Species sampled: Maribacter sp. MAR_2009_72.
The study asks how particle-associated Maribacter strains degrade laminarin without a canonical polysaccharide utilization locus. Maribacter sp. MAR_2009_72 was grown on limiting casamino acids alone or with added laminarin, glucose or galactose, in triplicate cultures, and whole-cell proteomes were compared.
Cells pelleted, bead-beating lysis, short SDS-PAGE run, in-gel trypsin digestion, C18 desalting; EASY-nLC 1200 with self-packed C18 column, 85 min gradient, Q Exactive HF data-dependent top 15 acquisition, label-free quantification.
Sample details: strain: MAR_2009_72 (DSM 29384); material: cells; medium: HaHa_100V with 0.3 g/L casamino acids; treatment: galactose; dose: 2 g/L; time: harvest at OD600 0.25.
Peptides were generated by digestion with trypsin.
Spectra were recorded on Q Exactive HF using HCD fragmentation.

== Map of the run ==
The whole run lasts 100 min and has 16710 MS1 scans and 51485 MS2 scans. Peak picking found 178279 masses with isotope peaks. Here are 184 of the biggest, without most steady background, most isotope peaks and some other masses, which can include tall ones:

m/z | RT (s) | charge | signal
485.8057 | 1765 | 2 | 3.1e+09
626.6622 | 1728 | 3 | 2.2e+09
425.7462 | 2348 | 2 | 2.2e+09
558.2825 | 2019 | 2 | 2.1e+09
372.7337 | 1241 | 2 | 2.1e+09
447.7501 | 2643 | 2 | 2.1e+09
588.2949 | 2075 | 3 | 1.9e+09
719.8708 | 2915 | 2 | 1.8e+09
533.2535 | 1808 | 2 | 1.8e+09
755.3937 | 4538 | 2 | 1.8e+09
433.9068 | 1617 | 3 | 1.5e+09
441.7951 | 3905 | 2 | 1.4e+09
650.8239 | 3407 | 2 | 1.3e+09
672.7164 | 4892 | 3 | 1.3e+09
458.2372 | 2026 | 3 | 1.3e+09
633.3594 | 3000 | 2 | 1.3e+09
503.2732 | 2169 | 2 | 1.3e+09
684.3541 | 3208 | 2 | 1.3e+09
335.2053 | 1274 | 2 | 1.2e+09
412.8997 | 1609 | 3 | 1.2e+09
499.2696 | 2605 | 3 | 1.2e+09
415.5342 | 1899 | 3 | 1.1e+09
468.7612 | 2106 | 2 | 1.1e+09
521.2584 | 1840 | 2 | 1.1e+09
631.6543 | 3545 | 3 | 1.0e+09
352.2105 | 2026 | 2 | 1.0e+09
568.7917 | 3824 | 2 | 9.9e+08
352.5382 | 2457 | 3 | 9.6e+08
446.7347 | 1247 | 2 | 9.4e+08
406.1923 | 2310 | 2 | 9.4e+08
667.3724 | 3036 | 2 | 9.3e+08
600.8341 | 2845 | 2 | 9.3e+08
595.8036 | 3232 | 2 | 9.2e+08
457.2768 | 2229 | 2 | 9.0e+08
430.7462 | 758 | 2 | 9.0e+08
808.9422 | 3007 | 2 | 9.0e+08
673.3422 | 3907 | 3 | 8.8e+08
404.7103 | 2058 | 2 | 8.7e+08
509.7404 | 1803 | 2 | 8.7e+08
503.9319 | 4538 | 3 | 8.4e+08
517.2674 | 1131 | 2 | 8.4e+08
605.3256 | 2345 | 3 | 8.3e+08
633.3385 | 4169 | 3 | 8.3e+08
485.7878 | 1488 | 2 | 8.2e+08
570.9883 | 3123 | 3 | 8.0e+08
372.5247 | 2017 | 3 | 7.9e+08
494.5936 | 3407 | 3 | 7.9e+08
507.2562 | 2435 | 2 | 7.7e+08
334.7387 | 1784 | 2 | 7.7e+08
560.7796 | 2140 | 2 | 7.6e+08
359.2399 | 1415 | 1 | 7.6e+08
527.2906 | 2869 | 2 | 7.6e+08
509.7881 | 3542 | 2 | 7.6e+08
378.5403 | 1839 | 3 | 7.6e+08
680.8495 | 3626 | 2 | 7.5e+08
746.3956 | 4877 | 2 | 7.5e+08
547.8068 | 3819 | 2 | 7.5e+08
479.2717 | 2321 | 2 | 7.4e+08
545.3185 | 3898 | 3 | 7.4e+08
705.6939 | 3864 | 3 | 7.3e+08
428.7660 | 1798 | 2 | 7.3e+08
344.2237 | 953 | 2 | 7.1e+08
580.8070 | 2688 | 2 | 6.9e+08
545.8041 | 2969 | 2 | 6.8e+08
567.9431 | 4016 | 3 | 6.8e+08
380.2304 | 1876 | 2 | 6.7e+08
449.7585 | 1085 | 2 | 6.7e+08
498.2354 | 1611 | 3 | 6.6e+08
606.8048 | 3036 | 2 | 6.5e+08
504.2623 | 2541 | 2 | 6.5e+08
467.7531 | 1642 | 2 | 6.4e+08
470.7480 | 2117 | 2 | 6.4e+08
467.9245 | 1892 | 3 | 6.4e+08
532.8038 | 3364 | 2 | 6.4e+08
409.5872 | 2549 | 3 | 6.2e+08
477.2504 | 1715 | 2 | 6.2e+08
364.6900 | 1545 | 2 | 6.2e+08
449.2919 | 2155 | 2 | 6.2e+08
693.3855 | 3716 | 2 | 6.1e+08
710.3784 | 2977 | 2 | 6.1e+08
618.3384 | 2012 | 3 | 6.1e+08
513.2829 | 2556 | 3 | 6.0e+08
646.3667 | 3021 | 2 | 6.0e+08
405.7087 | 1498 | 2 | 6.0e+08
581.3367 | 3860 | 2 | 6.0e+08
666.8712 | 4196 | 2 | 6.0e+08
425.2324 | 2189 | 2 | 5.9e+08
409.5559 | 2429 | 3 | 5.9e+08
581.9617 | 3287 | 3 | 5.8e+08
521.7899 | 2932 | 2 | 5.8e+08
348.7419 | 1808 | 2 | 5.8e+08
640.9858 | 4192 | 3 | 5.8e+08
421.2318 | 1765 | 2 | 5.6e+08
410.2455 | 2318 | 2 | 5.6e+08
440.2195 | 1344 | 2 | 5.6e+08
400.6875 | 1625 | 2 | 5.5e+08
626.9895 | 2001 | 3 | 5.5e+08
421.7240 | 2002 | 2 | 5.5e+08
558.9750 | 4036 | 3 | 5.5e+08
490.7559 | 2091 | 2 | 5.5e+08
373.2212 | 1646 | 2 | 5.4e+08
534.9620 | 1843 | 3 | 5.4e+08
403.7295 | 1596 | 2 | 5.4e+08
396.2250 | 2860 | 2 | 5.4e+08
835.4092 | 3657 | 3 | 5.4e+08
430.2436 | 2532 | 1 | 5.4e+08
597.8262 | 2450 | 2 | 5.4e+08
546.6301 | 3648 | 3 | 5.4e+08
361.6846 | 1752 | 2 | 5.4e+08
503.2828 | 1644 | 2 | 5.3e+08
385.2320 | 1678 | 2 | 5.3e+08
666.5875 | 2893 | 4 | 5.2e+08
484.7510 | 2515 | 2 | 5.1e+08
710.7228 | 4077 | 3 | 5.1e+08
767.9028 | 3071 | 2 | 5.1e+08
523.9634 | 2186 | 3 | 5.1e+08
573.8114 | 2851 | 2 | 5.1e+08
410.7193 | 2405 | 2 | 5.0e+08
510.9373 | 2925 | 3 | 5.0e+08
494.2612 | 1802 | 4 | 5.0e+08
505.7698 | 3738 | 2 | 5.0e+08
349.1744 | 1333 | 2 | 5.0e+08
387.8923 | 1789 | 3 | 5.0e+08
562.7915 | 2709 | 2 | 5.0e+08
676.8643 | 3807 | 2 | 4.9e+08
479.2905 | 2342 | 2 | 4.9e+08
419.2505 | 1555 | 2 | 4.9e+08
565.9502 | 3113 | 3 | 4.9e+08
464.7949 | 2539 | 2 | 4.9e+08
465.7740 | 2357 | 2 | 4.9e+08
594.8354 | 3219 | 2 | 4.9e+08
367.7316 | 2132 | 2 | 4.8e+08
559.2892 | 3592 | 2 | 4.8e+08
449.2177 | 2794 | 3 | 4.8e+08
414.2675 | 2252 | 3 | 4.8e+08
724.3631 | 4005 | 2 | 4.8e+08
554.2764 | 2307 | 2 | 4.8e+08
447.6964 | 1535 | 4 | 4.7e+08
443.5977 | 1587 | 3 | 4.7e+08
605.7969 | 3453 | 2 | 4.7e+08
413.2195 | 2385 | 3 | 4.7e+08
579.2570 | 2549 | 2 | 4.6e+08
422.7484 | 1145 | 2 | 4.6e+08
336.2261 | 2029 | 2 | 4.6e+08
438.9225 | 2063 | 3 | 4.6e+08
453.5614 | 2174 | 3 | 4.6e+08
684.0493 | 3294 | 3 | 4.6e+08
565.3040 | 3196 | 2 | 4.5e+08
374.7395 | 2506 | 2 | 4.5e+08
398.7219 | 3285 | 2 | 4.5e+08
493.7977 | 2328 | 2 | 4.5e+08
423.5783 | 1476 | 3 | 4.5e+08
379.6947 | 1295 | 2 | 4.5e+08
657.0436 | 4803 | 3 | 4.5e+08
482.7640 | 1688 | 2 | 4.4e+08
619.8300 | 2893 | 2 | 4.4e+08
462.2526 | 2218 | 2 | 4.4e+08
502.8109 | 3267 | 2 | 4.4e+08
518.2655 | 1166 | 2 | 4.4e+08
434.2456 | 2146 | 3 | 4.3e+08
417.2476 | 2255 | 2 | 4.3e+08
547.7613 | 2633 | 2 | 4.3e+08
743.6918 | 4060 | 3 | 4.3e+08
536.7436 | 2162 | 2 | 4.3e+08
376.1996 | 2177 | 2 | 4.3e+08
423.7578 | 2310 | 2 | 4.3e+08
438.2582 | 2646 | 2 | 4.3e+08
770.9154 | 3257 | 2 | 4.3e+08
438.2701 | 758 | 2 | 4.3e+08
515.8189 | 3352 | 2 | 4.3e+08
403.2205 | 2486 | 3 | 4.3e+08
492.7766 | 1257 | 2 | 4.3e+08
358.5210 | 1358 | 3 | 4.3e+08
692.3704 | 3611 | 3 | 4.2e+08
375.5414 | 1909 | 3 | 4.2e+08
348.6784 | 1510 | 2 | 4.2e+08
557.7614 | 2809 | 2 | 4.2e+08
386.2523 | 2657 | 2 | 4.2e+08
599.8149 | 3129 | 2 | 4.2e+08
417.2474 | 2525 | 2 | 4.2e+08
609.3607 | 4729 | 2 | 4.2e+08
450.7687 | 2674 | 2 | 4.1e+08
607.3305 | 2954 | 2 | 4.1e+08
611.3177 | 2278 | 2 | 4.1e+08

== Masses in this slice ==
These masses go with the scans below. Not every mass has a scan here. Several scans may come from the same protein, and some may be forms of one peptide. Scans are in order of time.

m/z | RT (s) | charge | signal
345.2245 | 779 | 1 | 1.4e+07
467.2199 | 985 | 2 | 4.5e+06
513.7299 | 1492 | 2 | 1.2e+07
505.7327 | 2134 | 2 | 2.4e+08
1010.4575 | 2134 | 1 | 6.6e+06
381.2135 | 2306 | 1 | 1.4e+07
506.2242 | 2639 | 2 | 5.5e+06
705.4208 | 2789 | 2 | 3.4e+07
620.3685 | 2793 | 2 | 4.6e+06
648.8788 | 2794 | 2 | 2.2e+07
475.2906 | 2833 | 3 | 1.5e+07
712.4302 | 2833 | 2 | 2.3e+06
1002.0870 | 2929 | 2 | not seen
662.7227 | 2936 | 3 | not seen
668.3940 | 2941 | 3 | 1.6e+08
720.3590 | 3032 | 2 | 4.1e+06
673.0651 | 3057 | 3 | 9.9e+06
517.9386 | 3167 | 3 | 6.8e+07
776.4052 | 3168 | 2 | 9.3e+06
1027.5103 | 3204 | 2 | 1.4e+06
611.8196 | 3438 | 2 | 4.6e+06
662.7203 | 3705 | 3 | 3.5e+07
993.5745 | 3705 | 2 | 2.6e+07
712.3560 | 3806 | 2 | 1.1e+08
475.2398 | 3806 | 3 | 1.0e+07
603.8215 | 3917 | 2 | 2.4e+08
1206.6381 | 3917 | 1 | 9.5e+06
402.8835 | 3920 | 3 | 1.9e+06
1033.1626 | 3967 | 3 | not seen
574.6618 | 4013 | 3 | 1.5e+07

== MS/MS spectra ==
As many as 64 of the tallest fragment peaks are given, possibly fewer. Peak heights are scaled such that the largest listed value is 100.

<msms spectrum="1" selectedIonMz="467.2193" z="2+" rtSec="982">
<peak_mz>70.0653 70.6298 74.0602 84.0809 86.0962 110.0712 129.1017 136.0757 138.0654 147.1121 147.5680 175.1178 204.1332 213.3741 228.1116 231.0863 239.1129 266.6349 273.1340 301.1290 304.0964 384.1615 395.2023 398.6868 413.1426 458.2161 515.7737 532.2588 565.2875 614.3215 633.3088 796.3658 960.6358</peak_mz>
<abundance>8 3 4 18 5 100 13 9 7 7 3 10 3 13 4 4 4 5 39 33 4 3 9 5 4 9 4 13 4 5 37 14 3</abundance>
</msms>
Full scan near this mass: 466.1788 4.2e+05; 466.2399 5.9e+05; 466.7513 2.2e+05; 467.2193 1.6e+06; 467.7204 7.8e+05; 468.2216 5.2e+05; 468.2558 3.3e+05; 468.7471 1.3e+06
Annotation: 74.0602 imm T | 110.0712 imm H | 136.0757 imm Y | 175.1178 y1 | 239.1129 int. TH | 266.6349 y4++ | 273.1340 a2 | 301.1290 b2 | 384.1615 b3-H2O | 395.2023 y3 | 398.6868 y6++ | 458.2161 precursor-H2O++ | 532.2588 y4 | 633.3088 y5 | 796.3658 y6
Call: HYTHYGR
Est. probability: 0.98

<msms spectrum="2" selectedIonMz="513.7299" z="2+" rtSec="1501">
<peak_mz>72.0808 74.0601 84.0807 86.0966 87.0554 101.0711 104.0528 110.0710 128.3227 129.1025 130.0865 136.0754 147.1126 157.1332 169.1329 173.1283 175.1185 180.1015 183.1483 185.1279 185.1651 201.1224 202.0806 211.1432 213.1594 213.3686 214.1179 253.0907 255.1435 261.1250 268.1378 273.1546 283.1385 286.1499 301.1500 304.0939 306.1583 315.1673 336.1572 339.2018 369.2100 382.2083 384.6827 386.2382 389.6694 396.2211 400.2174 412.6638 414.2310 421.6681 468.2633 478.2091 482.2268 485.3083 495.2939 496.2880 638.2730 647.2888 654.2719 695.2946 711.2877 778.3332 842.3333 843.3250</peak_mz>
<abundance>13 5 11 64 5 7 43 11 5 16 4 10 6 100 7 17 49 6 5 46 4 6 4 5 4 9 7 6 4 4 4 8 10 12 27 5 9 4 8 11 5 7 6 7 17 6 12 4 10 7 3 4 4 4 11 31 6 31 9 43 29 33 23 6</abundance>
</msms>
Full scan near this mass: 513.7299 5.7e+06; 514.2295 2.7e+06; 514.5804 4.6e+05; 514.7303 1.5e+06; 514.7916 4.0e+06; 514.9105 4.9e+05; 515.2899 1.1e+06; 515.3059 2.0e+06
Annotation: 86.0966 imm L/I | 87.0554 imm N | 104.0528 imm M | 157.1332 a2 | 175.1185 y1 | 185.1279 b2 | 202.0806 int. SN | 261.1250 int. LM[Oxidation] | 306.1583 y2 | 389.6694 y7-CH4SO++ | 412.6638 y7-H2O++ | 421.6681 y7++ | 478.2091 y8++ | 638.2730 y5 | 695.2946 y6 | 778.3332 y7-CH4SO | 842.3333 y7
Call: ALM[Oxidation]GSNMMR
Est. probability: 0.90
Also possible: ALMGSNM[Oxidation]MR [0.05]
Localization is not certain.

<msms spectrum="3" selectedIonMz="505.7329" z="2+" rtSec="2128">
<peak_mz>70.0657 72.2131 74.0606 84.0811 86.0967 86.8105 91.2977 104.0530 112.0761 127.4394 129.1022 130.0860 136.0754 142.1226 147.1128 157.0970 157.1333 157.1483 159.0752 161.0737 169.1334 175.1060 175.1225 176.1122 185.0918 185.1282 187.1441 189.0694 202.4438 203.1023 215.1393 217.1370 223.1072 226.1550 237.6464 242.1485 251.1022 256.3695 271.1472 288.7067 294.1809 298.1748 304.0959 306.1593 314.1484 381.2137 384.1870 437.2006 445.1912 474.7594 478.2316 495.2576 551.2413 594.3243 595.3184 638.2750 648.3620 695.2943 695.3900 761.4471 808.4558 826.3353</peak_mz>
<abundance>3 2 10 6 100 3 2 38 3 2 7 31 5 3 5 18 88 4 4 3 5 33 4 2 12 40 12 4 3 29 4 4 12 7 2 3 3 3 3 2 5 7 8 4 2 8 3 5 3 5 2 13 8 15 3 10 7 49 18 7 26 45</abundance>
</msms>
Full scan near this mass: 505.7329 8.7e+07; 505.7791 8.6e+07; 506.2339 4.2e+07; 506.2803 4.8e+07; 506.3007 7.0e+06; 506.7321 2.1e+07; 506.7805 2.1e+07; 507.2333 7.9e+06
Compared with scan 2, the neutral mass is about 15.99 Da lighter. Shared peaks include scan 2's b2, y2, y5 and y6. Moved by the same mass: that scan's y7 to 826.3353.
Annotation: 86.0967 imm L/I | 104.0530 imm M | 157.1333 a2 | 161.0737 int. MG-CO | 185.1282 b2 | 189.0694 int. MG | 306.1593 y2 | 437.2006 y3 | 551.2413 y4 | 638.2750 y5 | 695.2943 y6 | 826.3353 y7
Call: ALMGSNMMR
Est. probability: 0.99
Probably co-isolated: TTITVNSFK (2+), giving 147.1128 y1 | 203.1023 b2 | 294.1809 y2 | 381.2137 y3 | 495.2576 y4 | 594.3243 y5 | 808.4558 y7

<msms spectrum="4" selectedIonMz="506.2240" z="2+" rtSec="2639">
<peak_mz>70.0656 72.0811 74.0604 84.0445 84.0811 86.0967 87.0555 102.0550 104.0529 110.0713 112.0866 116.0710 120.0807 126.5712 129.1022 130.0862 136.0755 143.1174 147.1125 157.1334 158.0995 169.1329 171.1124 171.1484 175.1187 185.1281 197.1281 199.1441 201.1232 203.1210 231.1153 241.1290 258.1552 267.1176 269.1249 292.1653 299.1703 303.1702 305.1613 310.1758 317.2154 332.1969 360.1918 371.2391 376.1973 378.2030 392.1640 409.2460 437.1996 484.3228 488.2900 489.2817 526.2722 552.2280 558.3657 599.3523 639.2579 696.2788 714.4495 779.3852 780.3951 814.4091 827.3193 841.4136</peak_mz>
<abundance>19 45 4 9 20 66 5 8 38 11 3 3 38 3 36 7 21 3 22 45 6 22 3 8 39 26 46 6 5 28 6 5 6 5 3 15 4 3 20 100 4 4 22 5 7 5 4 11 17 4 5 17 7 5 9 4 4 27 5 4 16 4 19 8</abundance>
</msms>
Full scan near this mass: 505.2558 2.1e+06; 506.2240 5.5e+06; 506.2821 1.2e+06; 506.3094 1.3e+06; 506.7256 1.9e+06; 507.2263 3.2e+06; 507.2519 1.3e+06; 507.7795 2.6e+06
Relative to scan 3, the neutral mass is about 0.98 Da heavier. The peaks in common include that scan's b2 and y3. Moved by the same mass: that scan's y4 to 552.2280, y5 to 639.2579, y6 to 696.2788, y7 to 827.3193.
Annotation: 86.0967 imm L/I | 104.0529 imm M | 112.0866 imm R-NH3 | 157.1334 a2 | 175.1187 y1 | 185.1281 b2 | 437.1996 y3 | 552.2280 y4 | 639.2579 y5 | 696.2788 y6 | 827.3193 y7
Call: ALMGSN[Deamidated]MMR
Est. probability: 0.99

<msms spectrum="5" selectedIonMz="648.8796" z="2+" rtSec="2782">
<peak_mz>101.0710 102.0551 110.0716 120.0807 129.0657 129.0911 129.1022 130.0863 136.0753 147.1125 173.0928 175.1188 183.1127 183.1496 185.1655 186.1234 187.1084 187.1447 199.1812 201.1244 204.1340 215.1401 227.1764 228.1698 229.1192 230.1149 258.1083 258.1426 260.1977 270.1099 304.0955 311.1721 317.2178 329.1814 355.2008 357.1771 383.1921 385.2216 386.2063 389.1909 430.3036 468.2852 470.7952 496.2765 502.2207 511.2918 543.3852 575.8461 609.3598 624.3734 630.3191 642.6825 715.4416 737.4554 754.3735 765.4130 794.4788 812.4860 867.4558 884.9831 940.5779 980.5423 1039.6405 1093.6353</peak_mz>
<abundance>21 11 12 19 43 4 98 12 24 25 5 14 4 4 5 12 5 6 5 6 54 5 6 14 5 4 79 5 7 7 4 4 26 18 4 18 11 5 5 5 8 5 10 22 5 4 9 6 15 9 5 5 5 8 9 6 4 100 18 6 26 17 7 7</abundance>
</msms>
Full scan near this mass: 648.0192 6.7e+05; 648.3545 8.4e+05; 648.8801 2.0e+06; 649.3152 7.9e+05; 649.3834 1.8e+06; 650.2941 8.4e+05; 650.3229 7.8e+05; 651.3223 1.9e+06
Annotation: 101.0710 a2 | 102.0551 imm E | 129.0657 b2 | 129.1022 y1-H2O | 130.0863 y1-NH3 | 147.1125 y1 | 186.1234 y2-H2O | 187.1084 y2-NH3 | 199.1812 int. IL-CO | 201.1244 int. EV-CO | 204.1340 y2 | 227.1764 int. IL | 228.1698 int. VK | 229.1192 int. EV | 230.1149 a3 | 258.1083 b3 | 270.1099 int. PGD | 311.1721 b7-H2O++ | 317.2178 y3 | 329.1814 a4 | 357.1771 b4 | 383.1921 int. PGDI | 430.3036 y4 | 470.7952 y9++ | 496.2765 int. PGDIL | 543.3852 y5 | 575.8461 y11-H2O++ | 609.3598 int. PGDILI | 715.4416 y7 | 754.3735 b8 | 794.4788 y8-H2O | 812.4860 y8 | 867.4558 b9 | 940.5779 y9 | 980.5423 b10 | 1039.6405 y10 | 1093.6353 b11
Call: GAEVKPGDILIGK
Est. probability: 0.99

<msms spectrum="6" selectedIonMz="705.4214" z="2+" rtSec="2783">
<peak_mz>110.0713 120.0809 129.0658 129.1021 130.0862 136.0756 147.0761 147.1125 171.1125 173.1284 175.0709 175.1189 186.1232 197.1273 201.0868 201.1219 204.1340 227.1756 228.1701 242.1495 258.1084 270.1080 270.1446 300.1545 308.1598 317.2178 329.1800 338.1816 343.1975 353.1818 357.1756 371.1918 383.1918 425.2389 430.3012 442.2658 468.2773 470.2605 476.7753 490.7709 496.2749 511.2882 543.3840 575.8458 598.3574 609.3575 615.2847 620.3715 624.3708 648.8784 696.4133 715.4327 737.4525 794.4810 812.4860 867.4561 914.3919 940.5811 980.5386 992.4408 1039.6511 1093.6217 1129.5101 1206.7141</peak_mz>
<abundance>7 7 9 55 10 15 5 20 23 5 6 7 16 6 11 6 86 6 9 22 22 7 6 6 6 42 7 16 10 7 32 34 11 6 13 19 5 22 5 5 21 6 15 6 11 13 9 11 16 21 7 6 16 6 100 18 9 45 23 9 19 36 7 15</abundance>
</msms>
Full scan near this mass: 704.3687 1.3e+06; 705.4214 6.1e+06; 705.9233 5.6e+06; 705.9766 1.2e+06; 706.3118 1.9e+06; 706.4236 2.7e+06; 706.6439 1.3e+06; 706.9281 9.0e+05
Against scan 5, this peptide measures about 113.08 Da heavier. The peaks in common include that scan's y2, y3, y4, y5, y7, y8, y9 and y10. Moved by the same mass: that scan's b2 to 242.1495 (b3 here), b3 to 371.1918 (b4 here), b4 to 470.2605 (b5 here), b8 to 867.4561 (b9 here), b9 to 980.5386 (b10 here).
Annotation: 129.0658 int. GA | 129.1021 y1-H2O | 130.0862 y1-NH3 | 147.1125 y1 | 171.1125 b2 | 186.1232 y2-H2O | 201.0868 int. AE | 204.1340 y2 | 227.1756 int. IL | 228.1701 int. VK | 242.1495 b3 | 258.1084 int. GAE | 270.1080 int. PGD | 300.1545 int. AEV | 317.2178 y3 | 343.1975 a4 | 353.1818 b4-H2O | 357.1756 int. GAEV | 371.1918 b4 | 383.1918 int. PGDI | 430.3012 y4 | 442.2658 a5 | 470.2605 b5 | 490.7709 b10++ | 496.2749 int. PGDIL | 543.3840 y5 | 575.8458 y11-H2O++ | 598.3574 b6 | 609.3575 int. PGDILI | 620.3715 y12++ | 648.8784 y13++ | 696.4133 precursor-H2O++ | 715.4327 y7 | 794.4810 y8-H2O | 812.4860 y8 | 867.4561 b9 | 940.5811 y9 | 980.5386 b10 | 1039.6511 y10 | 1093.6217 b11 | 1206.7141 b12
Call: IGAEVKPGDILIGK
Est. probability: 0.99

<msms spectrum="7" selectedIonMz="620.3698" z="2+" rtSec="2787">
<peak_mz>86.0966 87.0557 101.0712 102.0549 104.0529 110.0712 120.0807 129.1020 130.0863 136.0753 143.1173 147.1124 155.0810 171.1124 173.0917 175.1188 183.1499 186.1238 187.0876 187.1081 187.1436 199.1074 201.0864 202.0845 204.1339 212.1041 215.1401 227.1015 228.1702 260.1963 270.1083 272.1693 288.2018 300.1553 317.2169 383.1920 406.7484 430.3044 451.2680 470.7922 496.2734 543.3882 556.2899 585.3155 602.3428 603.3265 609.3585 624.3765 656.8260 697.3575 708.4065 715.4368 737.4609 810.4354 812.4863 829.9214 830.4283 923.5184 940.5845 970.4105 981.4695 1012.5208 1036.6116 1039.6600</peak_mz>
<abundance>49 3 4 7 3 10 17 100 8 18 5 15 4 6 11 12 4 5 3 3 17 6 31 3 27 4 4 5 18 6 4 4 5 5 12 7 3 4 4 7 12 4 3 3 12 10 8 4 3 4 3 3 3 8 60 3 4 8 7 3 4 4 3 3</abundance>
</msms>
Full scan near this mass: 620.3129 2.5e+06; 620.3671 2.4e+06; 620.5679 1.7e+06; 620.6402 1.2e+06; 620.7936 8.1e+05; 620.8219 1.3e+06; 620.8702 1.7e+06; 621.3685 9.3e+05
Against scan 5, the neutral mass is about 57.02 Da lighter. The two peak together, so the shorter may have broken off the longer in the ion source. Recurring here: that scan's y3, y4, y5, y7, y8, y9, y9++ and y10. Shifted by that mass: that scan's b3 to 201.0864 (b2 here), b4 to 300.1553 (b3 here), b8 to 697.3575 (b7 here), b9 to 810.4354 (b8 here), b10 to 923.5184 (b9 here).
Annotation: 86.0966 imm L/I | 102.0549 imm E | 129.1020 y1-H2O | 130.0863 y1-NH3 | 143.1173 int. IG-CO | 147.1124 y1 | 155.0810 int. PG | 171.1124 int. IG | 173.0917 a2 | 186.1238 y2-H2O | 187.1081 y2-NH3 | 201.0864 b2 | 204.1339 y2 | 228.1702 int. VK | 270.1083 int. PGD | 300.1553 b3 | 317.2169 y3 | 383.1920 int. PGDI | 406.7484 y8++ | 430.3044 y4 | 470.7922 y9++ | 496.2734 int. PGDIL | 543.3882 y5 | 609.3585 int. PGDILI | 697.3575 b7 | 715.4368 y7 | 810.4354 b8 | 812.4863 y8 | 923.5184 b9 | 940.5845 y9 | 1036.6116 b10 | 1039.6600 y10
Call: AEVKPGDILIGK
Est. probability: 0.99

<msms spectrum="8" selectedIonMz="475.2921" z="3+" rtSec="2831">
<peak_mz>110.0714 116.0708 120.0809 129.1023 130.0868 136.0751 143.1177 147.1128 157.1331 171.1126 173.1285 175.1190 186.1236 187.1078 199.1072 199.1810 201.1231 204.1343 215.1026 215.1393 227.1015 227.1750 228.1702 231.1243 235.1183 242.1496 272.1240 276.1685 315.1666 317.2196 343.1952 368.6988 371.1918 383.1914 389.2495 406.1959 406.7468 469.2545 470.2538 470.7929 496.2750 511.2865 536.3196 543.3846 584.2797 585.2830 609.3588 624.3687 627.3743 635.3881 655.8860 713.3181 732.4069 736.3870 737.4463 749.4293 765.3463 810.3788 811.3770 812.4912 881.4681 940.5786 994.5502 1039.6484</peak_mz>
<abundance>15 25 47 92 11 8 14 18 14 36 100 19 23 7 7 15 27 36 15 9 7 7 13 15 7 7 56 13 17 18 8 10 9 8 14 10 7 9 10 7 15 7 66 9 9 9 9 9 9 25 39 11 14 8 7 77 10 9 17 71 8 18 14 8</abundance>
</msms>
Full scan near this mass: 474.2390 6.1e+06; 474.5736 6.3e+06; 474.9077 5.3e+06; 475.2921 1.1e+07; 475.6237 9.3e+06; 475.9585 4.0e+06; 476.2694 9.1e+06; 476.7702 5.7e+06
Compared with scan 6, this peptide measures about 14.03 Da heavier. Shared peaks include that scan's b3, y1, y2, y3, y5, y8, y9 and y10. Moved by the same mass, divided by the ion's charge: that scan's b9 to 881.4681, b10 to 994.5502, y12++ to 627.3743, y13++ to 655.8860.
Annotation: 129.1023 y1-H2O | 130.0868 y1-NH3 | 143.1177 a2 | 147.1128 y1 | 171.1126 b2 | 186.1236 y2-H2O | 187.1078 y2-NH3 | 204.1343 y2 | 242.1496 b3 | 272.1240 int. GAE[Methyl] | 317.2196 y3 | 371.1918 int. GAE[Methyl]V | 383.1914 int. PGDI | 406.7468 y8++ | 470.7929 y9++ | 496.2750 int. PGDIL | 543.3846 y5 | 609.3588 int. PGDILI | 627.3743 y12++ | 655.8860 y13++ | 812.4912 y8 | 881.4681 b9 | 940.5786 y9 | 994.5502 b10 | 1039.6484 y10
Call: IGAE[Methyl]VKPGDILIGK
Est. probability: 0.85
Also possible: anything else [0.15]

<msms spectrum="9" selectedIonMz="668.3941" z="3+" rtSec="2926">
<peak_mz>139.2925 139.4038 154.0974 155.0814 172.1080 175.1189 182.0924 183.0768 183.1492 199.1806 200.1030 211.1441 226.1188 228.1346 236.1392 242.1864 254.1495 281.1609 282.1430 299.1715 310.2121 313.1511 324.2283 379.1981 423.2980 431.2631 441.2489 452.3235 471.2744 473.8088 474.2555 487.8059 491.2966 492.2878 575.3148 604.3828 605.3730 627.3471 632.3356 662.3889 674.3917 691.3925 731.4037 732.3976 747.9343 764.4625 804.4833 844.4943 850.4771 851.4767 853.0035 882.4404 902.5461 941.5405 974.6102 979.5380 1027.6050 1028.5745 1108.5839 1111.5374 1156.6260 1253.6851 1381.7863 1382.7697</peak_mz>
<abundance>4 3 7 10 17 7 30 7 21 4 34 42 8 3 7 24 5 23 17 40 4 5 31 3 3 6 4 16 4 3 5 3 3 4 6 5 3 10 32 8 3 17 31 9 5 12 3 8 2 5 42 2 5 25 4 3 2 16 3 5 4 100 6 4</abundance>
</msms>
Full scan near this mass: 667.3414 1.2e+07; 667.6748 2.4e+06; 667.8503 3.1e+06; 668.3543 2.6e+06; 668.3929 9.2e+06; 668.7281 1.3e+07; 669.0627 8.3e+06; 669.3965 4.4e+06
Annotation: 172.1080 a2 | 175.1189 y1 | 182.0924 b2-H2O | 183.0768 b2-NH3 | 183.1492 int. PL-CO | 200.1030 b2 | 211.1441 int. PL | 226.1188 int. PQ | 242.1864 int. LK | 281.1609 b3-H2O | 282.1430 b3-NH3 | 299.1715 b3 | 310.2121 int. VPL | 313.1511 int. PQS | 324.2283 int. PLL | 379.1981 b4-NH3 | 423.2980 int. VPLL | 441.2489 int. KPQS | 452.3235 int. PLLK | 471.2744 y9++ | 491.2966 b5-H2O | 575.3148 y5 | 604.3828 b6-H2O | 627.3471 y12++ | 632.3356 y6 | 662.3889 precursor-H2O+++ | 691.3925 y13++ | 731.4037 y7 | 747.9343 y14++ | 804.4833 y15++ | 844.4943 y8 | 853.0035 y16++ | 902.5461 y17++ | 941.5405 y9 | 1028.5745 y10 | 1156.6260 y11 | 1253.6851 y12 | 1381.7863 y13
Call: QAVPLLKPQSPIVGTGLER
Est. probability: 0.99

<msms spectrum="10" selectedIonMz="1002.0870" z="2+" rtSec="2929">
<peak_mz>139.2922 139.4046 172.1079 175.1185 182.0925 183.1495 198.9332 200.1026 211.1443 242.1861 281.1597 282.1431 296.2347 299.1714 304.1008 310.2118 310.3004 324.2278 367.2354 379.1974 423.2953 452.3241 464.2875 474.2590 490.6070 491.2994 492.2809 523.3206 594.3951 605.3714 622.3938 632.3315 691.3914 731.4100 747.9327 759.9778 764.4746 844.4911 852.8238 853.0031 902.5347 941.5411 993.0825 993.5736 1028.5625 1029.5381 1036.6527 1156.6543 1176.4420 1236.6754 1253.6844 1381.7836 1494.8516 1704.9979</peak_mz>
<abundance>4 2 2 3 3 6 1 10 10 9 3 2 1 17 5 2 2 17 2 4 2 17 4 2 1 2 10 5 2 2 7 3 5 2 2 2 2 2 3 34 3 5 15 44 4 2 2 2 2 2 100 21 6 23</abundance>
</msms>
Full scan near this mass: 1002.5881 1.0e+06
The same neutral mass as scan 9, at another charge and at about the same time. Recurring here: scan 9's y9, y10, y12, y13, y13++, y14++, y16++ and y17++.
Annotation: 172.1079 a2 | 175.1185 y1 | 182.0925 b2-H2O | 183.1495 int. PL-CO | 200.1026 b2 | 211.1443 int. PL | 242.1861 int. LK | 281.1597 b3-H2O | 282.1431 b3-NH3 | 299.1714 b3 | 310.2118 int. VPL | 324.2278 int. PLL | 367.2354 int. PIVG | 379.1974 b4-NH3 | 423.2953 int. VPLL | 452.3241 int. PLLK | 474.2590 y4 | 491.2994 b5-H2O | 492.2809 b5-NH3 | 594.3951 a6 | 605.3714 b6-NH3 | 622.3938 b6 | 632.3315 y6 | 691.3914 y13++ | 731.4100 y7 | 747.9327 y14++ | 844.4911 y8 | 853.0031 y16++ | 902.5347 y17++ | 941.5411 y9 | 993.0825 precursor-H2O++ | 993.5736 precursor-NH3++ | 1028.5625 y10 | 1253.6844 y12 | 1381.7836 y13 | 1494.8516 y14 | 1704.9979 y16
Call: QAVPLLKPQSPIVGTGLER
Est. probability: 0.99

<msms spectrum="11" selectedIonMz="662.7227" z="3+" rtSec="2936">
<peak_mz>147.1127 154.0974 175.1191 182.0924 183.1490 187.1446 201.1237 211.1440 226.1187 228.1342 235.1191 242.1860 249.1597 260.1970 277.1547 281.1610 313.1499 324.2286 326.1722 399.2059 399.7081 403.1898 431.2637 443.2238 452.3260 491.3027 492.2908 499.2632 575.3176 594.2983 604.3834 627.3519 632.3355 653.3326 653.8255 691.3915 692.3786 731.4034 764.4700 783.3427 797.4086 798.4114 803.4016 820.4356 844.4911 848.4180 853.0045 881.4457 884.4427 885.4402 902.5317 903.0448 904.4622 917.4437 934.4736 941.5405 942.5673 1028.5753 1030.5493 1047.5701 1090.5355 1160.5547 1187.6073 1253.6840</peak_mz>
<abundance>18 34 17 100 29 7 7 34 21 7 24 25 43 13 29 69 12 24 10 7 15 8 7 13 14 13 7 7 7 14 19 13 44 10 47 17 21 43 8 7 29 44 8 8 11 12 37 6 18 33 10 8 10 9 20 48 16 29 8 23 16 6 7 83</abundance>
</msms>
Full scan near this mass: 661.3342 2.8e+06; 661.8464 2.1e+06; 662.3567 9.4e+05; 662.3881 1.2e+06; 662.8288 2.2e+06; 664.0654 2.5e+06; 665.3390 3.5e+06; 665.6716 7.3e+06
Relative to scan 10, the neutral mass is about 17.01 Da lighter. Recurring here: that scan's y7, y8, y9, y10, y12, y13++, y16++ and y17++.
Annotation: 175.1191 y1 | 313.1499 int. PQS | 324.2286 int. PLL | 452.3260 int. PLLK | 575.3176 y5 | 627.3519 y12++ | 632.3355 y6 | 691.3915 y13++ | 731.4034 y7 | 844.4911 y8 | 853.0045 y16++ | 902.5317 y17++ | 941.5405 y9 | 1028.5753 y10 | 1253.6840 y12
Call: [Gln->pyro-Glu]-QAVPLLKPQSPIVGTGLER
Est. probability: 0.90

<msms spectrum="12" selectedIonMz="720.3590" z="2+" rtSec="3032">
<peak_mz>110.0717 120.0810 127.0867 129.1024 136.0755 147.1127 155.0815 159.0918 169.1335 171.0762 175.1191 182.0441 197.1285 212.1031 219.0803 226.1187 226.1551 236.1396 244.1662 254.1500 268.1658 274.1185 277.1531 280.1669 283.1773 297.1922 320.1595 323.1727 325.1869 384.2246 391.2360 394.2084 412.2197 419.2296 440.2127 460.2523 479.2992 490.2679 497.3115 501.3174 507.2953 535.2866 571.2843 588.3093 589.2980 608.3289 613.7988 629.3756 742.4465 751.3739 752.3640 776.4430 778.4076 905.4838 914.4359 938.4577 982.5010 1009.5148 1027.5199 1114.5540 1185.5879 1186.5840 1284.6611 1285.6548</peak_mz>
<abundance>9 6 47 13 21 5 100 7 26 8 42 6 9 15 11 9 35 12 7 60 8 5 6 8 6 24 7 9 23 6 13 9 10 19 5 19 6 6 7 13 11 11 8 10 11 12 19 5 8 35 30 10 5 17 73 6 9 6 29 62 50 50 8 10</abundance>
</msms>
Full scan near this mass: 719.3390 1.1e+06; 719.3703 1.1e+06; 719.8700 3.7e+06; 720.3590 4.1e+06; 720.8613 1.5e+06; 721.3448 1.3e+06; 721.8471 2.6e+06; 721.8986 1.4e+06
Annotation: 120.0810 imm F | 136.0755 imm Y | 175.1191 y1 | 283.1773 a3 | 394.2084 b4-CH4SO | 613.7988 y10++ | 778.4076 y6 | 982.5010 y8
Call: VNPM[Oxidation]GFLETPYR
Est. probability: 0.90
Probably co-isolated: GPVASIYYQGLDR (2+), giving 155.0815 b2 | 254.1500 b3 | 325.1869 b4 | 412.2197 b5 | 460.2523 y4 | 588.3093 y5 | 751.3739 y6 | 914.4359 y7 | 1027.5199 y8 | 1114.5540 y9 | 1185.5879 y10 | 1284.6611 y11

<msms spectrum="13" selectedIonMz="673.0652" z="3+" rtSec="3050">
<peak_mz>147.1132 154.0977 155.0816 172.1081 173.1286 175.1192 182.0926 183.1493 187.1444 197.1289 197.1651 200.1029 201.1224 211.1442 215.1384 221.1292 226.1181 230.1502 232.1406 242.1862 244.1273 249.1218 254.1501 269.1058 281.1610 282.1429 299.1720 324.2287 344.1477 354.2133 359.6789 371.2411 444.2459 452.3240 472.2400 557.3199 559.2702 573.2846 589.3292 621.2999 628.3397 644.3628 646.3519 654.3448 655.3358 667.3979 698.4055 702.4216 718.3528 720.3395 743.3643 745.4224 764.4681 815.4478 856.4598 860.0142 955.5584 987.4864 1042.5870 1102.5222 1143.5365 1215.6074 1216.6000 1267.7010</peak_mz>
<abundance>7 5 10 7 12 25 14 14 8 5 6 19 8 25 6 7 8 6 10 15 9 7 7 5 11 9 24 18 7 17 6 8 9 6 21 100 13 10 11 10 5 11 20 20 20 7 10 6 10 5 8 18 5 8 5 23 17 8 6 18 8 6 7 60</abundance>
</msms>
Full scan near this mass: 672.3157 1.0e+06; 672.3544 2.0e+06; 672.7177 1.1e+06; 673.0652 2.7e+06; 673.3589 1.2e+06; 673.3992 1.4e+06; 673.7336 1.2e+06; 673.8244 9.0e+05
Relative to scan 9, the neutral mass is about 14.01 Da heavier. Shared peaks include that scan's b2, b3 and y1. Moved by the same mass: scan 9's y5 to 589.3292, y6 to 646.3519, y7 to 745.4224, y9 to 955.5584, y10 to 1042.5870.
Annotation: 172.1081 a2 | 175.1192 y1 | 182.0926 b2-H2O | 200.1029 b2 | 281.1610 b3-H2O | 282.1429 b3-NH3 | 299.1720 b3 | 324.2287 int. PLL | 354.2133 int. KPQ | 452.3240 int. PLLK | 589.3292 y5 | 628.3397 y6-H2O | 646.3519 y6 | 698.4055 y13++ | 745.4224 y7 | 860.0142 y16++ | 955.5584 y9 | 1042.5870 y10 | 1267.7010 y12
Call: QAVPLLKPQSPIVGTGLE[Methyl]R
Est. probability: 0.85
Also possible: anything else [0.15]

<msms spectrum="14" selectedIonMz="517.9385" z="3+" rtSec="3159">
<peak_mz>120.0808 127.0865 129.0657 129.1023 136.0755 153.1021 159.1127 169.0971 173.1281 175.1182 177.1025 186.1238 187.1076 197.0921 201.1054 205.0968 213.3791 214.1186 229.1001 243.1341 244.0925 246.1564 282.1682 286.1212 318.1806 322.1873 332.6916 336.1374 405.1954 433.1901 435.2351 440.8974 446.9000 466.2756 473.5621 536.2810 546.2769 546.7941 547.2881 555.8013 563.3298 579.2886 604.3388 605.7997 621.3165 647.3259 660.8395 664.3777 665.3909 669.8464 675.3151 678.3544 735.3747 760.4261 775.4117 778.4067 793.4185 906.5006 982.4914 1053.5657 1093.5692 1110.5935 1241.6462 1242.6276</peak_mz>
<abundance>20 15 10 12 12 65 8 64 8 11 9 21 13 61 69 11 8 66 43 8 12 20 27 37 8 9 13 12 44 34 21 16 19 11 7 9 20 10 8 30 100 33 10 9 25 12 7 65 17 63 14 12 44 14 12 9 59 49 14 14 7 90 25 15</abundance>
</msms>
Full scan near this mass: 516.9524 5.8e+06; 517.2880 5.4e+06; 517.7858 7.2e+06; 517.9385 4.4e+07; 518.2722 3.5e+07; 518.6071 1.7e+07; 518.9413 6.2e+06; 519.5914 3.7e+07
Annotation: 120.0808 imm F | 129.1023 y1-H2O | 136.0755 imm Y | 177.1025 int. GF-CO | 186.1238 a2 | 197.0921 b2-NH3 | 201.1054 int. PM-CO | 205.0968 int. GF | 214.1186 b2 | 229.1001 int. PM | 243.1341 int. LE | 282.1682 y4++ | 286.1212 int. PMG | 318.1806 int. GFL | 332.6916 y5++ | 336.1374 int. MGF | 433.1901 int. PMGF | 446.9000 y11+++ | 466.2756 y3 | 546.2769 int. PMGFL | 546.7941 y9-H2O++ | 547.2881 y9-NH3++ | 555.8013 y9++ | 563.3298 y4 | 621.3165 y10++ | 660.8395 y11-H2O++ | 664.3777 y5 | 669.8464 y11++ | 675.3151 int. PMGFLE | 775.4117 y6-H2O | 793.4185 y6 | 906.5006 y7 | 1053.5657 y8 | 1093.5692 y9-NH3 | 1110.5935 y9
Call: VNPMGFLETPYRK
Est. probability: 0.99

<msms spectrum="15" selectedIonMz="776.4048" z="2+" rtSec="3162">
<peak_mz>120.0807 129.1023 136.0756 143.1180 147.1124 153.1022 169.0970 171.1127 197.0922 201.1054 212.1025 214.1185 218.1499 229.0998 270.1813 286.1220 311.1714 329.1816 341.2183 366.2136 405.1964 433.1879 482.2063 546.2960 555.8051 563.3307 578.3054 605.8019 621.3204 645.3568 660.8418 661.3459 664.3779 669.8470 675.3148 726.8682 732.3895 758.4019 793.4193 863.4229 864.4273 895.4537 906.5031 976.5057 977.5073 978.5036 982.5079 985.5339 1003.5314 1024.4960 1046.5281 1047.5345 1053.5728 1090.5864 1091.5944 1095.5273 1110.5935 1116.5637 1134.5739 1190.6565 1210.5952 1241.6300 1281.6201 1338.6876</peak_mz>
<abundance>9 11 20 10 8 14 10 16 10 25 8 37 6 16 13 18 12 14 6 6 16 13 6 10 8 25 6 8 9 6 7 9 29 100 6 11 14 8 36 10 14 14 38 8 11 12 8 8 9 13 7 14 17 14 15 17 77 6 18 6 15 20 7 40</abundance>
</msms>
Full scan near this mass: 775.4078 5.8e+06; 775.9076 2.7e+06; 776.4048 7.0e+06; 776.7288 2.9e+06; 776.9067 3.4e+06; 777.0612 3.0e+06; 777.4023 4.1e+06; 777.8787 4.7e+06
The same neutral mass as scan 14, in a different charge state and at about the same time. The peaks in common include that scan's y5, y6, y7, y8, y9, y9++, y10++ and y11++.
Annotation: 120.0807 imm F | 129.1023 y1-H2O | 136.0756 imm Y | 147.1124 y1 | 197.0922 b2-NH3 | 201.1054 int. PM-CO | 212.1025 int. NP | 214.1185 b2 | 229.0998 int. PM | 286.1220 int. PMG | 311.1714 b3 | 433.1879 int. PMGF | 482.2063 b5-NH3 | 555.8051 y9++ | 563.3307 y4 | 621.3204 y10++ | 660.8418 y11-H2O++ | 661.3459 y11-H2O++ 13C | 664.3779 y5 | 669.8470 y11++ | 675.3148 int. PMGFLE | 726.8682 y12++ | 793.4193 y6 | 906.5031 y7 | 1053.5728 y8 | 1110.5935 y9 | 1241.6300 y10 | 1338.6876 y11
Call: VNPMGFLETPYRK
Est. probability: 0.99

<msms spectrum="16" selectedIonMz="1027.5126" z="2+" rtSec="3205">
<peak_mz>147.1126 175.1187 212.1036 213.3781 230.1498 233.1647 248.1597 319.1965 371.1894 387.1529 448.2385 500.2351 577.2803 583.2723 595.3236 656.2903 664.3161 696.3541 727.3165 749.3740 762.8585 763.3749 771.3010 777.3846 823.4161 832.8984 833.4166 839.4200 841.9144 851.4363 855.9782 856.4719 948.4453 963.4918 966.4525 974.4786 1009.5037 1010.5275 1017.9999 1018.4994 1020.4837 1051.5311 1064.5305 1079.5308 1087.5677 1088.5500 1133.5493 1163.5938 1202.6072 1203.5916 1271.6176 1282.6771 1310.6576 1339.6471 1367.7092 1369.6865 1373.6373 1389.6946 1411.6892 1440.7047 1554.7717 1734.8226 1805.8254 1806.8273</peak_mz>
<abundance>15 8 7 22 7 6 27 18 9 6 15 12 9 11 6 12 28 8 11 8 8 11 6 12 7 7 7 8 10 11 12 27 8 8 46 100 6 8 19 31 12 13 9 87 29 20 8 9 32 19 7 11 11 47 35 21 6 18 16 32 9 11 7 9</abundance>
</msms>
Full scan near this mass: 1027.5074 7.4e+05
Annotation: 147.1126 y1 | 212.1036 int. PN | 230.1498 y2-H2O | 248.1597 y2 | 319.1965 y3 | 371.1894 b4 | 387.1529 int. GAEE | 448.2385 y4 | 500.2351 b5 | 577.2803 y5 | 656.2903 int. PNVSEE | 664.3161 y6 | 696.3541 b7-H2O | 763.3749 y7 | 777.3846 y14++ | 832.8984 y15-H2O++ | 833.4166 b8-H2O | 841.9144 y15++ | 851.4363 b8 | 948.4453 b9-H2O | 966.4525 b9 | 974.4786 y9 | 1017.9999 precursor-H2O++ | 1018.4994 precursor-NH3++ | 1079.5308 b10 | 1087.5677 y10 | 1202.6072 y11 | 1339.6471 y12 | 1389.6946 b13 | 1440.7047 y13 | 1734.8226 b16 | 1805.8254 b17 | 1806.8273 b17 13C
Call: LGAEELTHDIPNVSEEATK at M+1
Est. probability: 0.99

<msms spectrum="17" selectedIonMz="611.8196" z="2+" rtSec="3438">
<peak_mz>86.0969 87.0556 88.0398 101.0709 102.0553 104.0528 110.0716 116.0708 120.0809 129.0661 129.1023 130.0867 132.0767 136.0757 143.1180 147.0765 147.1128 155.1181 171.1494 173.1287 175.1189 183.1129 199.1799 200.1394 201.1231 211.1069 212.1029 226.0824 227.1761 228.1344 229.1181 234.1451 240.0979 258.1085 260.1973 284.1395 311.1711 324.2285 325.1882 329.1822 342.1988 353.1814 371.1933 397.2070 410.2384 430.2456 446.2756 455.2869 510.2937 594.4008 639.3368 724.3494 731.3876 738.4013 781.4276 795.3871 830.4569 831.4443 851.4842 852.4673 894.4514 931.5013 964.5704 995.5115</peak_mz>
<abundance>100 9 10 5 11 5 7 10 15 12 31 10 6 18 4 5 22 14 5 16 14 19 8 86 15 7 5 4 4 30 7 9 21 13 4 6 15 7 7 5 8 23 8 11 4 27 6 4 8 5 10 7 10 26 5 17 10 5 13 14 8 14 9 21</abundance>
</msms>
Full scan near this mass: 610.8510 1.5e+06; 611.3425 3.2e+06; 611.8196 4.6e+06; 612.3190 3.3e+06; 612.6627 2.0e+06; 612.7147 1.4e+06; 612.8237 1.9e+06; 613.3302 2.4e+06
Annotation: 86.0969 imm L/I | 87.0556 a1 | 104.0528 imm M | 120.0809 imm F | 129.1023 y1-H2O | 130.0867 y1-NH3 | 147.1128 y1 | 173.1287 int. TV-CO | 183.1129 int. TV-H2O | 200.1394 a2 | 201.1231 int. TV | 211.1069 b2-NH3 | 228.1344 b2 | 284.1395 int. PW | 311.1711 b3-H2O | 329.1822 b3 | 410.2384 b4-H2O | 430.2456 y3 | 724.3494 y5 | 731.3876 y6-CH4SO | 795.3871 y6 | 830.4569 y7-CH4SO | 894.4514 y7 | 931.5013 y8-CH4SO | 995.5115 y8
Call: NLTVAFM[Oxidation]PWK
Est. probability: 0.99

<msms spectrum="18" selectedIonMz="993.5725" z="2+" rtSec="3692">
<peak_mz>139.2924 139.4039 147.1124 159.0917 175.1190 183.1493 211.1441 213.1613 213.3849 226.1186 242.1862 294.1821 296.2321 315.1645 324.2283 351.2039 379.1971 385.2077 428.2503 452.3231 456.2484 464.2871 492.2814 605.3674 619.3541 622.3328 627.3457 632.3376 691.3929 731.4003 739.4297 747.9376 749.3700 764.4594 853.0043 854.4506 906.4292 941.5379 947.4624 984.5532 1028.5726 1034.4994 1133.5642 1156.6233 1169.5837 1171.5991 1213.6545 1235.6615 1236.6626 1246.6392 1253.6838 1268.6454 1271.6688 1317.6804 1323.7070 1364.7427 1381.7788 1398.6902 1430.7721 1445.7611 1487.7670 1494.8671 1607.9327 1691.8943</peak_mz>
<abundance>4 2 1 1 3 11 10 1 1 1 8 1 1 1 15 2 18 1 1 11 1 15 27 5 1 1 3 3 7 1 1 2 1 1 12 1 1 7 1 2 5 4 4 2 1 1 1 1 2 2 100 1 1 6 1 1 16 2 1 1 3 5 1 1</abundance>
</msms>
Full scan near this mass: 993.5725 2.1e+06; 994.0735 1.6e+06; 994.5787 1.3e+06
Same neutral mass as scan 11, at another charge, but 13 min later. Shared peaks include scan 11's y6, y7, y9, y10, y12, y12++, y13++ and y16++.
Annotation: 175.1190 y1 | 183.1493 int. PL-CO | 211.1441 int. PL | 213.1613 int. IV | 226.1186 int. PQ | 242.1862 int. LK | 315.1645 int. VGTG | 324.2283 int. PLL | 351.2039 a4 | 379.1971 b4 | 452.3231 int. PLLK | 464.2871 a5 | 492.2814 b5 | 605.3674 b6 | 627.3457 y12++ | 632.3376 y6 | 691.3929 y13++ | 731.4003 y7 | 747.9376 y14++ | 853.0043 y16++ | 941.5379 y9 | 1028.5726 y10 | 1156.6233 y11 | 1236.6626 y12-NH3 | 1253.6838 y12 | 1364.7427 y13-NH3 | 1381.7788 y13 | 1494.8671 y14 | 1607.9327 y15
Call: [Gln->pyro-Glu]-QAVPLLKPQSPIVGTGLER
Est. probability: 0.99

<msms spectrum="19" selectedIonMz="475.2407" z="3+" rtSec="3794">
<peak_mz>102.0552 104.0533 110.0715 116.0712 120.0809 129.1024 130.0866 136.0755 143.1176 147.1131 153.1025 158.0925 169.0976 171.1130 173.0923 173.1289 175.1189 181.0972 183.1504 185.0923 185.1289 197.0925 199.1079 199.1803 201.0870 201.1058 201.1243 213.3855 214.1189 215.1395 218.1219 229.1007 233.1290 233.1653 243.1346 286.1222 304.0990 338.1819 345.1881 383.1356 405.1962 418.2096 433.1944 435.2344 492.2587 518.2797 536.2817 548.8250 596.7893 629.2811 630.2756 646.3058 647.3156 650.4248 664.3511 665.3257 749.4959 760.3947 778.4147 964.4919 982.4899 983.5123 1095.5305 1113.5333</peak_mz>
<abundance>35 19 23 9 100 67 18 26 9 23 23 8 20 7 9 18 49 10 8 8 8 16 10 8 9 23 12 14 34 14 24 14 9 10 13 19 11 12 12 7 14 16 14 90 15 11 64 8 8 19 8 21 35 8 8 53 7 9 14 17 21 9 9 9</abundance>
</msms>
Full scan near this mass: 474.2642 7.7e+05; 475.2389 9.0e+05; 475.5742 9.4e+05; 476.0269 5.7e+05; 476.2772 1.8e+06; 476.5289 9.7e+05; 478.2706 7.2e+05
Relative to scan 12, this peptide measures about 16.00 Da lighter. The peaks in common include that scan's y1, y6 and y8.
Annotation: 102.0552 imm E | 104.0533 imm M | 120.0809 imm F | 136.0755 imm Y | 158.0925 y1-NH3 | 171.1130 int. TP-CO | 175.1189 y1 | 181.0972 int. TP-H2O | 197.0925 b2-NH3 | 199.1079 int. TP | 201.1058 int. PM-CO | 214.1189 b2 | 215.1395 int. LE-CO | 218.1219 y3++ | 229.1007 int. PM | 243.1346 int. LE | 286.1222 int. PMG | 338.1819 y2 | 418.2096 y3-NH3 | 435.2344 y3 | 536.2817 y4 | 596.7893 y10-H2O++ | 629.2811 b6-NH3 | 646.3058 b6 | 647.3156 y5-H2O | 665.3257 y5 | 760.3947 y6-H2O | 778.4147 y6 | 964.4919 y8-H2O | 982.4899 y8 | 1095.5305 y9-H2O | 1113.5333 y9
Call: VNPMGFLETPYR
Est. probability: 0.99

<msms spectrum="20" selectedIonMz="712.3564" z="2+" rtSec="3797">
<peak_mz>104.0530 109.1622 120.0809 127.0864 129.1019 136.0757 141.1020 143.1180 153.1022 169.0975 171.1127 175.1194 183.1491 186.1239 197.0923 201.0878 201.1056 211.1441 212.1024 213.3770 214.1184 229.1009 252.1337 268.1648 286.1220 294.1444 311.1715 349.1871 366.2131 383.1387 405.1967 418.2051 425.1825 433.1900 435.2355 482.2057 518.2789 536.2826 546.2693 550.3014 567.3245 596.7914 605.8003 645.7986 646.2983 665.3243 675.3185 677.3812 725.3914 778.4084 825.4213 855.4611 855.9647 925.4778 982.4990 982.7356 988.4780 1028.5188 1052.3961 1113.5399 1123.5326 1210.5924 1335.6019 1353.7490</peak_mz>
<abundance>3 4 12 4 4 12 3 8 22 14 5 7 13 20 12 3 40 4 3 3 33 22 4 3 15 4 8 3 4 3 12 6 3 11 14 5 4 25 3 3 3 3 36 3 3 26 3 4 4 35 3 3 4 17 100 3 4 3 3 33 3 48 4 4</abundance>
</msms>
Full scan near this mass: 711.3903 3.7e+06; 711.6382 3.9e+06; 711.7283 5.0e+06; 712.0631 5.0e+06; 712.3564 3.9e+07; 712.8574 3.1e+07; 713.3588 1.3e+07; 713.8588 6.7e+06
The same neutral mass as scan 19, in a different charge state and at about the same time. Recurring here: that scan's b6, y1, y3, y4, y5, y6, y8 and y9.
Annotation: 104.0530 imm M | 120.0809 imm F | 136.0757 imm Y | 175.1194 y1 | 186.1239 a2 | 197.0923 b2-NH3 | 201.1056 int. PM-CO | 212.1024 int. NP | 214.1184 b2 | 229.1009 int. PM | 286.1220 int. PMG | 294.1444 b3-NH3 | 311.1715 b3 | 418.2051 y3-NH3 | 425.1825 b4-NH3 | 433.1900 int. PMGF | 435.2355 y3 | 482.2057 b5-NH3 | 536.2826 y4 | 596.7914 y10-H2O++ | 605.8003 y10++ | 646.2983 b6 | 665.3243 y5 | 675.3185 int. PMGFLE | 778.4084 y6 | 925.4778 y7 | 982.4990 y8 | 1113.5399 y9 | 1210.5924 y10
Call: VNPMGFLETPYR
Est. probability: 0.99

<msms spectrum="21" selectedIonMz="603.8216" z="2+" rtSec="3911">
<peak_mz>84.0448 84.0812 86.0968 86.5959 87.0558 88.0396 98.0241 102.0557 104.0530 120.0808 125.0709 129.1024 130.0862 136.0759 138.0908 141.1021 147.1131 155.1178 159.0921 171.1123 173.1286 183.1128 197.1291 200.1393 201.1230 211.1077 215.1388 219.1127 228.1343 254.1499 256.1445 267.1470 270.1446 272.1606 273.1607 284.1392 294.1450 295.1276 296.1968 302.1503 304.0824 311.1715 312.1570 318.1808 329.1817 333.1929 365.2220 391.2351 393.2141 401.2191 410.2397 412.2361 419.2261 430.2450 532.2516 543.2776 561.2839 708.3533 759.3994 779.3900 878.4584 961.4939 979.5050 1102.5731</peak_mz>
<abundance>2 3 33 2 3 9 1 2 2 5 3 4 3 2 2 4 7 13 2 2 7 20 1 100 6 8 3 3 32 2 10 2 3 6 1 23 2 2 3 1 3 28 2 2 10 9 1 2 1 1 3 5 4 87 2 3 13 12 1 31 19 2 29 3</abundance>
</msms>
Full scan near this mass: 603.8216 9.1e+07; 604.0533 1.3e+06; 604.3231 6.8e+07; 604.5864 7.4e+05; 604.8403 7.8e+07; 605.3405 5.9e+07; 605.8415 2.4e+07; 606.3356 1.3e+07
Against scan 17, this peptide measures about 16.00 Da lighter. Recurring here: scan 17's b2, b3, y1 and y3. Shifted by that mass: scan 17's y5 to 708.3533, y6 to 779.3900, y7 to 878.4584, y8 to 979.5050.
Annotation: 84.0812 imm K-NH3 | 86.0968 imm L/I | 87.0558 a1 | 104.0530 imm M | 120.0808 imm F | 129.1024 y1-H2O | 130.0862 y1-NH3 | 147.1131 y1 | 159.0921 imm W | 171.1123 int. VA | 173.1286 int. TV-CO | 183.1128 int. TV-H2O | 197.1291 int. LT-H2O | 200.1393 a2 | 201.1230 int. TV | 211.1077 b2-NH3 | 215.1388 int. LT | 219.1127 int. AF | 228.1343 b2 | 254.1499 int. TVA-H2O | 256.1445 int. PW-CO | 272.1606 int. TVA | 284.1392 int. PW | 311.1715 b3-H2O | 312.1570 b3-NH3 | 318.1808 int. VAF | 329.1817 b3 | 333.1929 y2 | 410.2397 b4-H2O | 412.2361 y3-H2O | 419.2261 int. TVAF | 430.2450 y3 | 543.2776 y4-H2O | 561.2839 y4 | 708.3533 y5 | 779.3900 y6 | 878.4584 y7 | 961.4939 y8-H2O | 979.5050 y8
Call: NLTVAFMPWK
Est. probability: 0.99

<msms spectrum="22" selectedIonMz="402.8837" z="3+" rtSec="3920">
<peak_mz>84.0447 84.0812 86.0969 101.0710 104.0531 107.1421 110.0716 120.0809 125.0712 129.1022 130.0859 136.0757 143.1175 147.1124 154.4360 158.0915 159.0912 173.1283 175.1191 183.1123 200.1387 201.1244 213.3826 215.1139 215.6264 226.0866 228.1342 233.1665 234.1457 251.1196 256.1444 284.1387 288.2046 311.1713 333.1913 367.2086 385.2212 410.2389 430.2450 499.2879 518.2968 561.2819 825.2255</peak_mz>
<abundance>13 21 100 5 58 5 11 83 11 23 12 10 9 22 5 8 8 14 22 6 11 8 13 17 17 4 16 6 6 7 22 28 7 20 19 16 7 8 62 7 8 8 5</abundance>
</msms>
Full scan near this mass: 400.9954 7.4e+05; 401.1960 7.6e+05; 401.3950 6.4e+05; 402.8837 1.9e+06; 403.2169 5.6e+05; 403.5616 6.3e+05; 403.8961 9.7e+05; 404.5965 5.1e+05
The same neutral mass as scan 21, in a different charge state and at about the same time. Recurring here: scan 21's b2, y1, y2, y3 and y4.
Annotation: 84.0812 imm K-NH3 | 86.0969 imm L/I | 104.0531 imm M | 120.0809 imm F | 129.1022 y1-H2O | 130.0859 y1-NH3 | 147.1124 y1 | 159.0912 imm W | 173.1283 int. TV-CO | 183.1123 int. TV-H2O | 200.1387 a2 | 201.1244 int. TV | 215.6264 y3++ | 228.1342 b2 | 256.1444 int. PW-CO | 284.1387 int. PW | 311.1713 b3-H2O | 333.1913 y2 | 410.2389 b4-H2O | 430.2450 y3 | 499.2879 b5 | 561.2819 y4
Call: NLTVAFMPWK
Est. probability: 0.99

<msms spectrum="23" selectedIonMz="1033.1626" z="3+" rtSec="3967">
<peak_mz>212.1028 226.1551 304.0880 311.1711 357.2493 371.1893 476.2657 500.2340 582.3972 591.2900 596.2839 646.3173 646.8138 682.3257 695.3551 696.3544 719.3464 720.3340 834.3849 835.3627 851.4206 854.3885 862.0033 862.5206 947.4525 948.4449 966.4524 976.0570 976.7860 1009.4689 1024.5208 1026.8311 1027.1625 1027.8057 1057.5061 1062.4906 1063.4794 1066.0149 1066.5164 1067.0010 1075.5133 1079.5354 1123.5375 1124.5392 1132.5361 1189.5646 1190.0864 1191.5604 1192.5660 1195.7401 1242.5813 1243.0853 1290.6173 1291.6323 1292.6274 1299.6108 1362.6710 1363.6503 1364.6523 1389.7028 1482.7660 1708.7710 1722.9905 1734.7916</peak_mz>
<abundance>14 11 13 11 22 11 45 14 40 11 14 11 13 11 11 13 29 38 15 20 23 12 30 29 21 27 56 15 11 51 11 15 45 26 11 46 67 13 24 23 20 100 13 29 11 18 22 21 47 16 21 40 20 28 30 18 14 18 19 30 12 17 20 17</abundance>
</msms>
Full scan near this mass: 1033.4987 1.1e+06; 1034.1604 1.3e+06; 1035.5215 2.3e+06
Annotation: 212.1028 int. PN | 311.1711 int. PNV | 371.1893 b4 | 476.2657 y4 | 500.2340 b5 | 591.2900 y5 | 596.2839 y10++ | 646.8138 y11++ | 682.3257 y12++ | 695.3551 b13++ | 696.3544 b7-H2O | 720.3340 y6 | 835.3627 y7 | 851.4206 b8 | 948.4449 y8 | 966.4524 b9 | 1027.1625 precursor-H2O+++ | 1057.5061 y19-H2O++ | 1063.4794 y9 | 1066.5164 y19++ | 1067.0010 b20-NH3++ | 1075.5133 b20++ | 1079.5354 b10 | 1123.5375 b21-NH3++ | 1189.5646 b22++ | 1191.5604 y10 | 1192.5660 y21++ | 1243.0853 y22++ | 1290.6173 b12 | 1292.6274 y11 | 1299.6108 y23++ | 1363.6503 y12 | 1364.6523 y12 13C | 1389.7028 b13 | 1708.7710 y15 | 1734.7916 b16
Call: LGAEELTHDIPNVSEEATKDLDEN[Deamidated]GMIR
Est. probability: 0.99

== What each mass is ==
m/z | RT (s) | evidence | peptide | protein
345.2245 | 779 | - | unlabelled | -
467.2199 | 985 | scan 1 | HYTHYGR | rpoB
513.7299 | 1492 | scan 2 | ALM[Oxidation]GSNMMR (site uncertain) | rpoB
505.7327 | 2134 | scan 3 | ALMGSNMMR | rpoB
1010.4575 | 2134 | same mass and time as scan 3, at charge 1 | ALMGSNMMR | rpoB
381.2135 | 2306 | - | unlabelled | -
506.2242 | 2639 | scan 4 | ALMGSN[Deamidated]MMR | rpoB
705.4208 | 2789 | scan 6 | IGAEVKPGDILIGK | rpoB
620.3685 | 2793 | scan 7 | AEVKPGDILIGK | rpoB
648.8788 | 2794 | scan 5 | GAEVKPGDILIGK | rpoB
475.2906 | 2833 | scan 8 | IGAE[Methyl]VKPGDILIGK | rpoB
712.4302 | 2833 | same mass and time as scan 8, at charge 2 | IGAE[Methyl]VKPGDILIGK | rpoB
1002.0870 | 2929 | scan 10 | QAVPLLKPQSPIVGTGLER | rpoB
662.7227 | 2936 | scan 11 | [Gln->pyro-Glu]-QAVPLLKPQSPIVGTGLER | rpoB
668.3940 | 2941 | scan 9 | QAVPLLKPQSPIVGTGLER | rpoB
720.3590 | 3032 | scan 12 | VNPM[Oxidation]GFLETPYR | rpoB
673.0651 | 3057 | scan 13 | QAVPLLKPQSPIVGTGLE[Methyl]R | rpoB
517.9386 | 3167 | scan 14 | VNPMGFLETPYRK | rpoB
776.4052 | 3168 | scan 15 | VNPMGFLETPYRK | rpoB
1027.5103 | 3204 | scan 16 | LGAEELTHDIPNVSEEATK at M+1 | rpoB
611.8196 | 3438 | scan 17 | NLTVAFM[Oxidation]PWK | rpoB
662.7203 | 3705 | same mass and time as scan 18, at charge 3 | [Gln->pyro-Glu]-QAVPLLKPQSPIVGTGLER | rpoB
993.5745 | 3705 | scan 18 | [Gln->pyro-Glu]-QAVPLLKPQSPIVGTGLER | rpoB
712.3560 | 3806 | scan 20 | VNPMGFLETPYR | rpoB
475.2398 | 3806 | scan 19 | VNPMGFLETPYR | rpoB
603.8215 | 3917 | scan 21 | NLTVAFMPWK | rpoB
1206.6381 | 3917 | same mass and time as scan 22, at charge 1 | NLTVAFMPWK | rpoB
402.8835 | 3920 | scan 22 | NLTVAFMPWK | rpoB
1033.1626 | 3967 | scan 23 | LGAEELTHDIPNVSEEATKDLDEN[Deamidated]GMIR | rpoB
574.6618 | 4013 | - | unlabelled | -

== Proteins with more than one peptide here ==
- Scans 1, 2, 3, 4, 5, 6, 7, 8, 9, 10, 11, 12, 13, 14, 15, 16, 17, 18, 19, 20, 21, 22 and 23: 11 peptides of DNA-directed RNA polymerase subunit beta (rpoB, A0ABY0U2M5, Maribacter dokdonensis). These scans cover residues 511-517, 541-553, 640-667, 763-772 and 809-850 of its 1269 residues.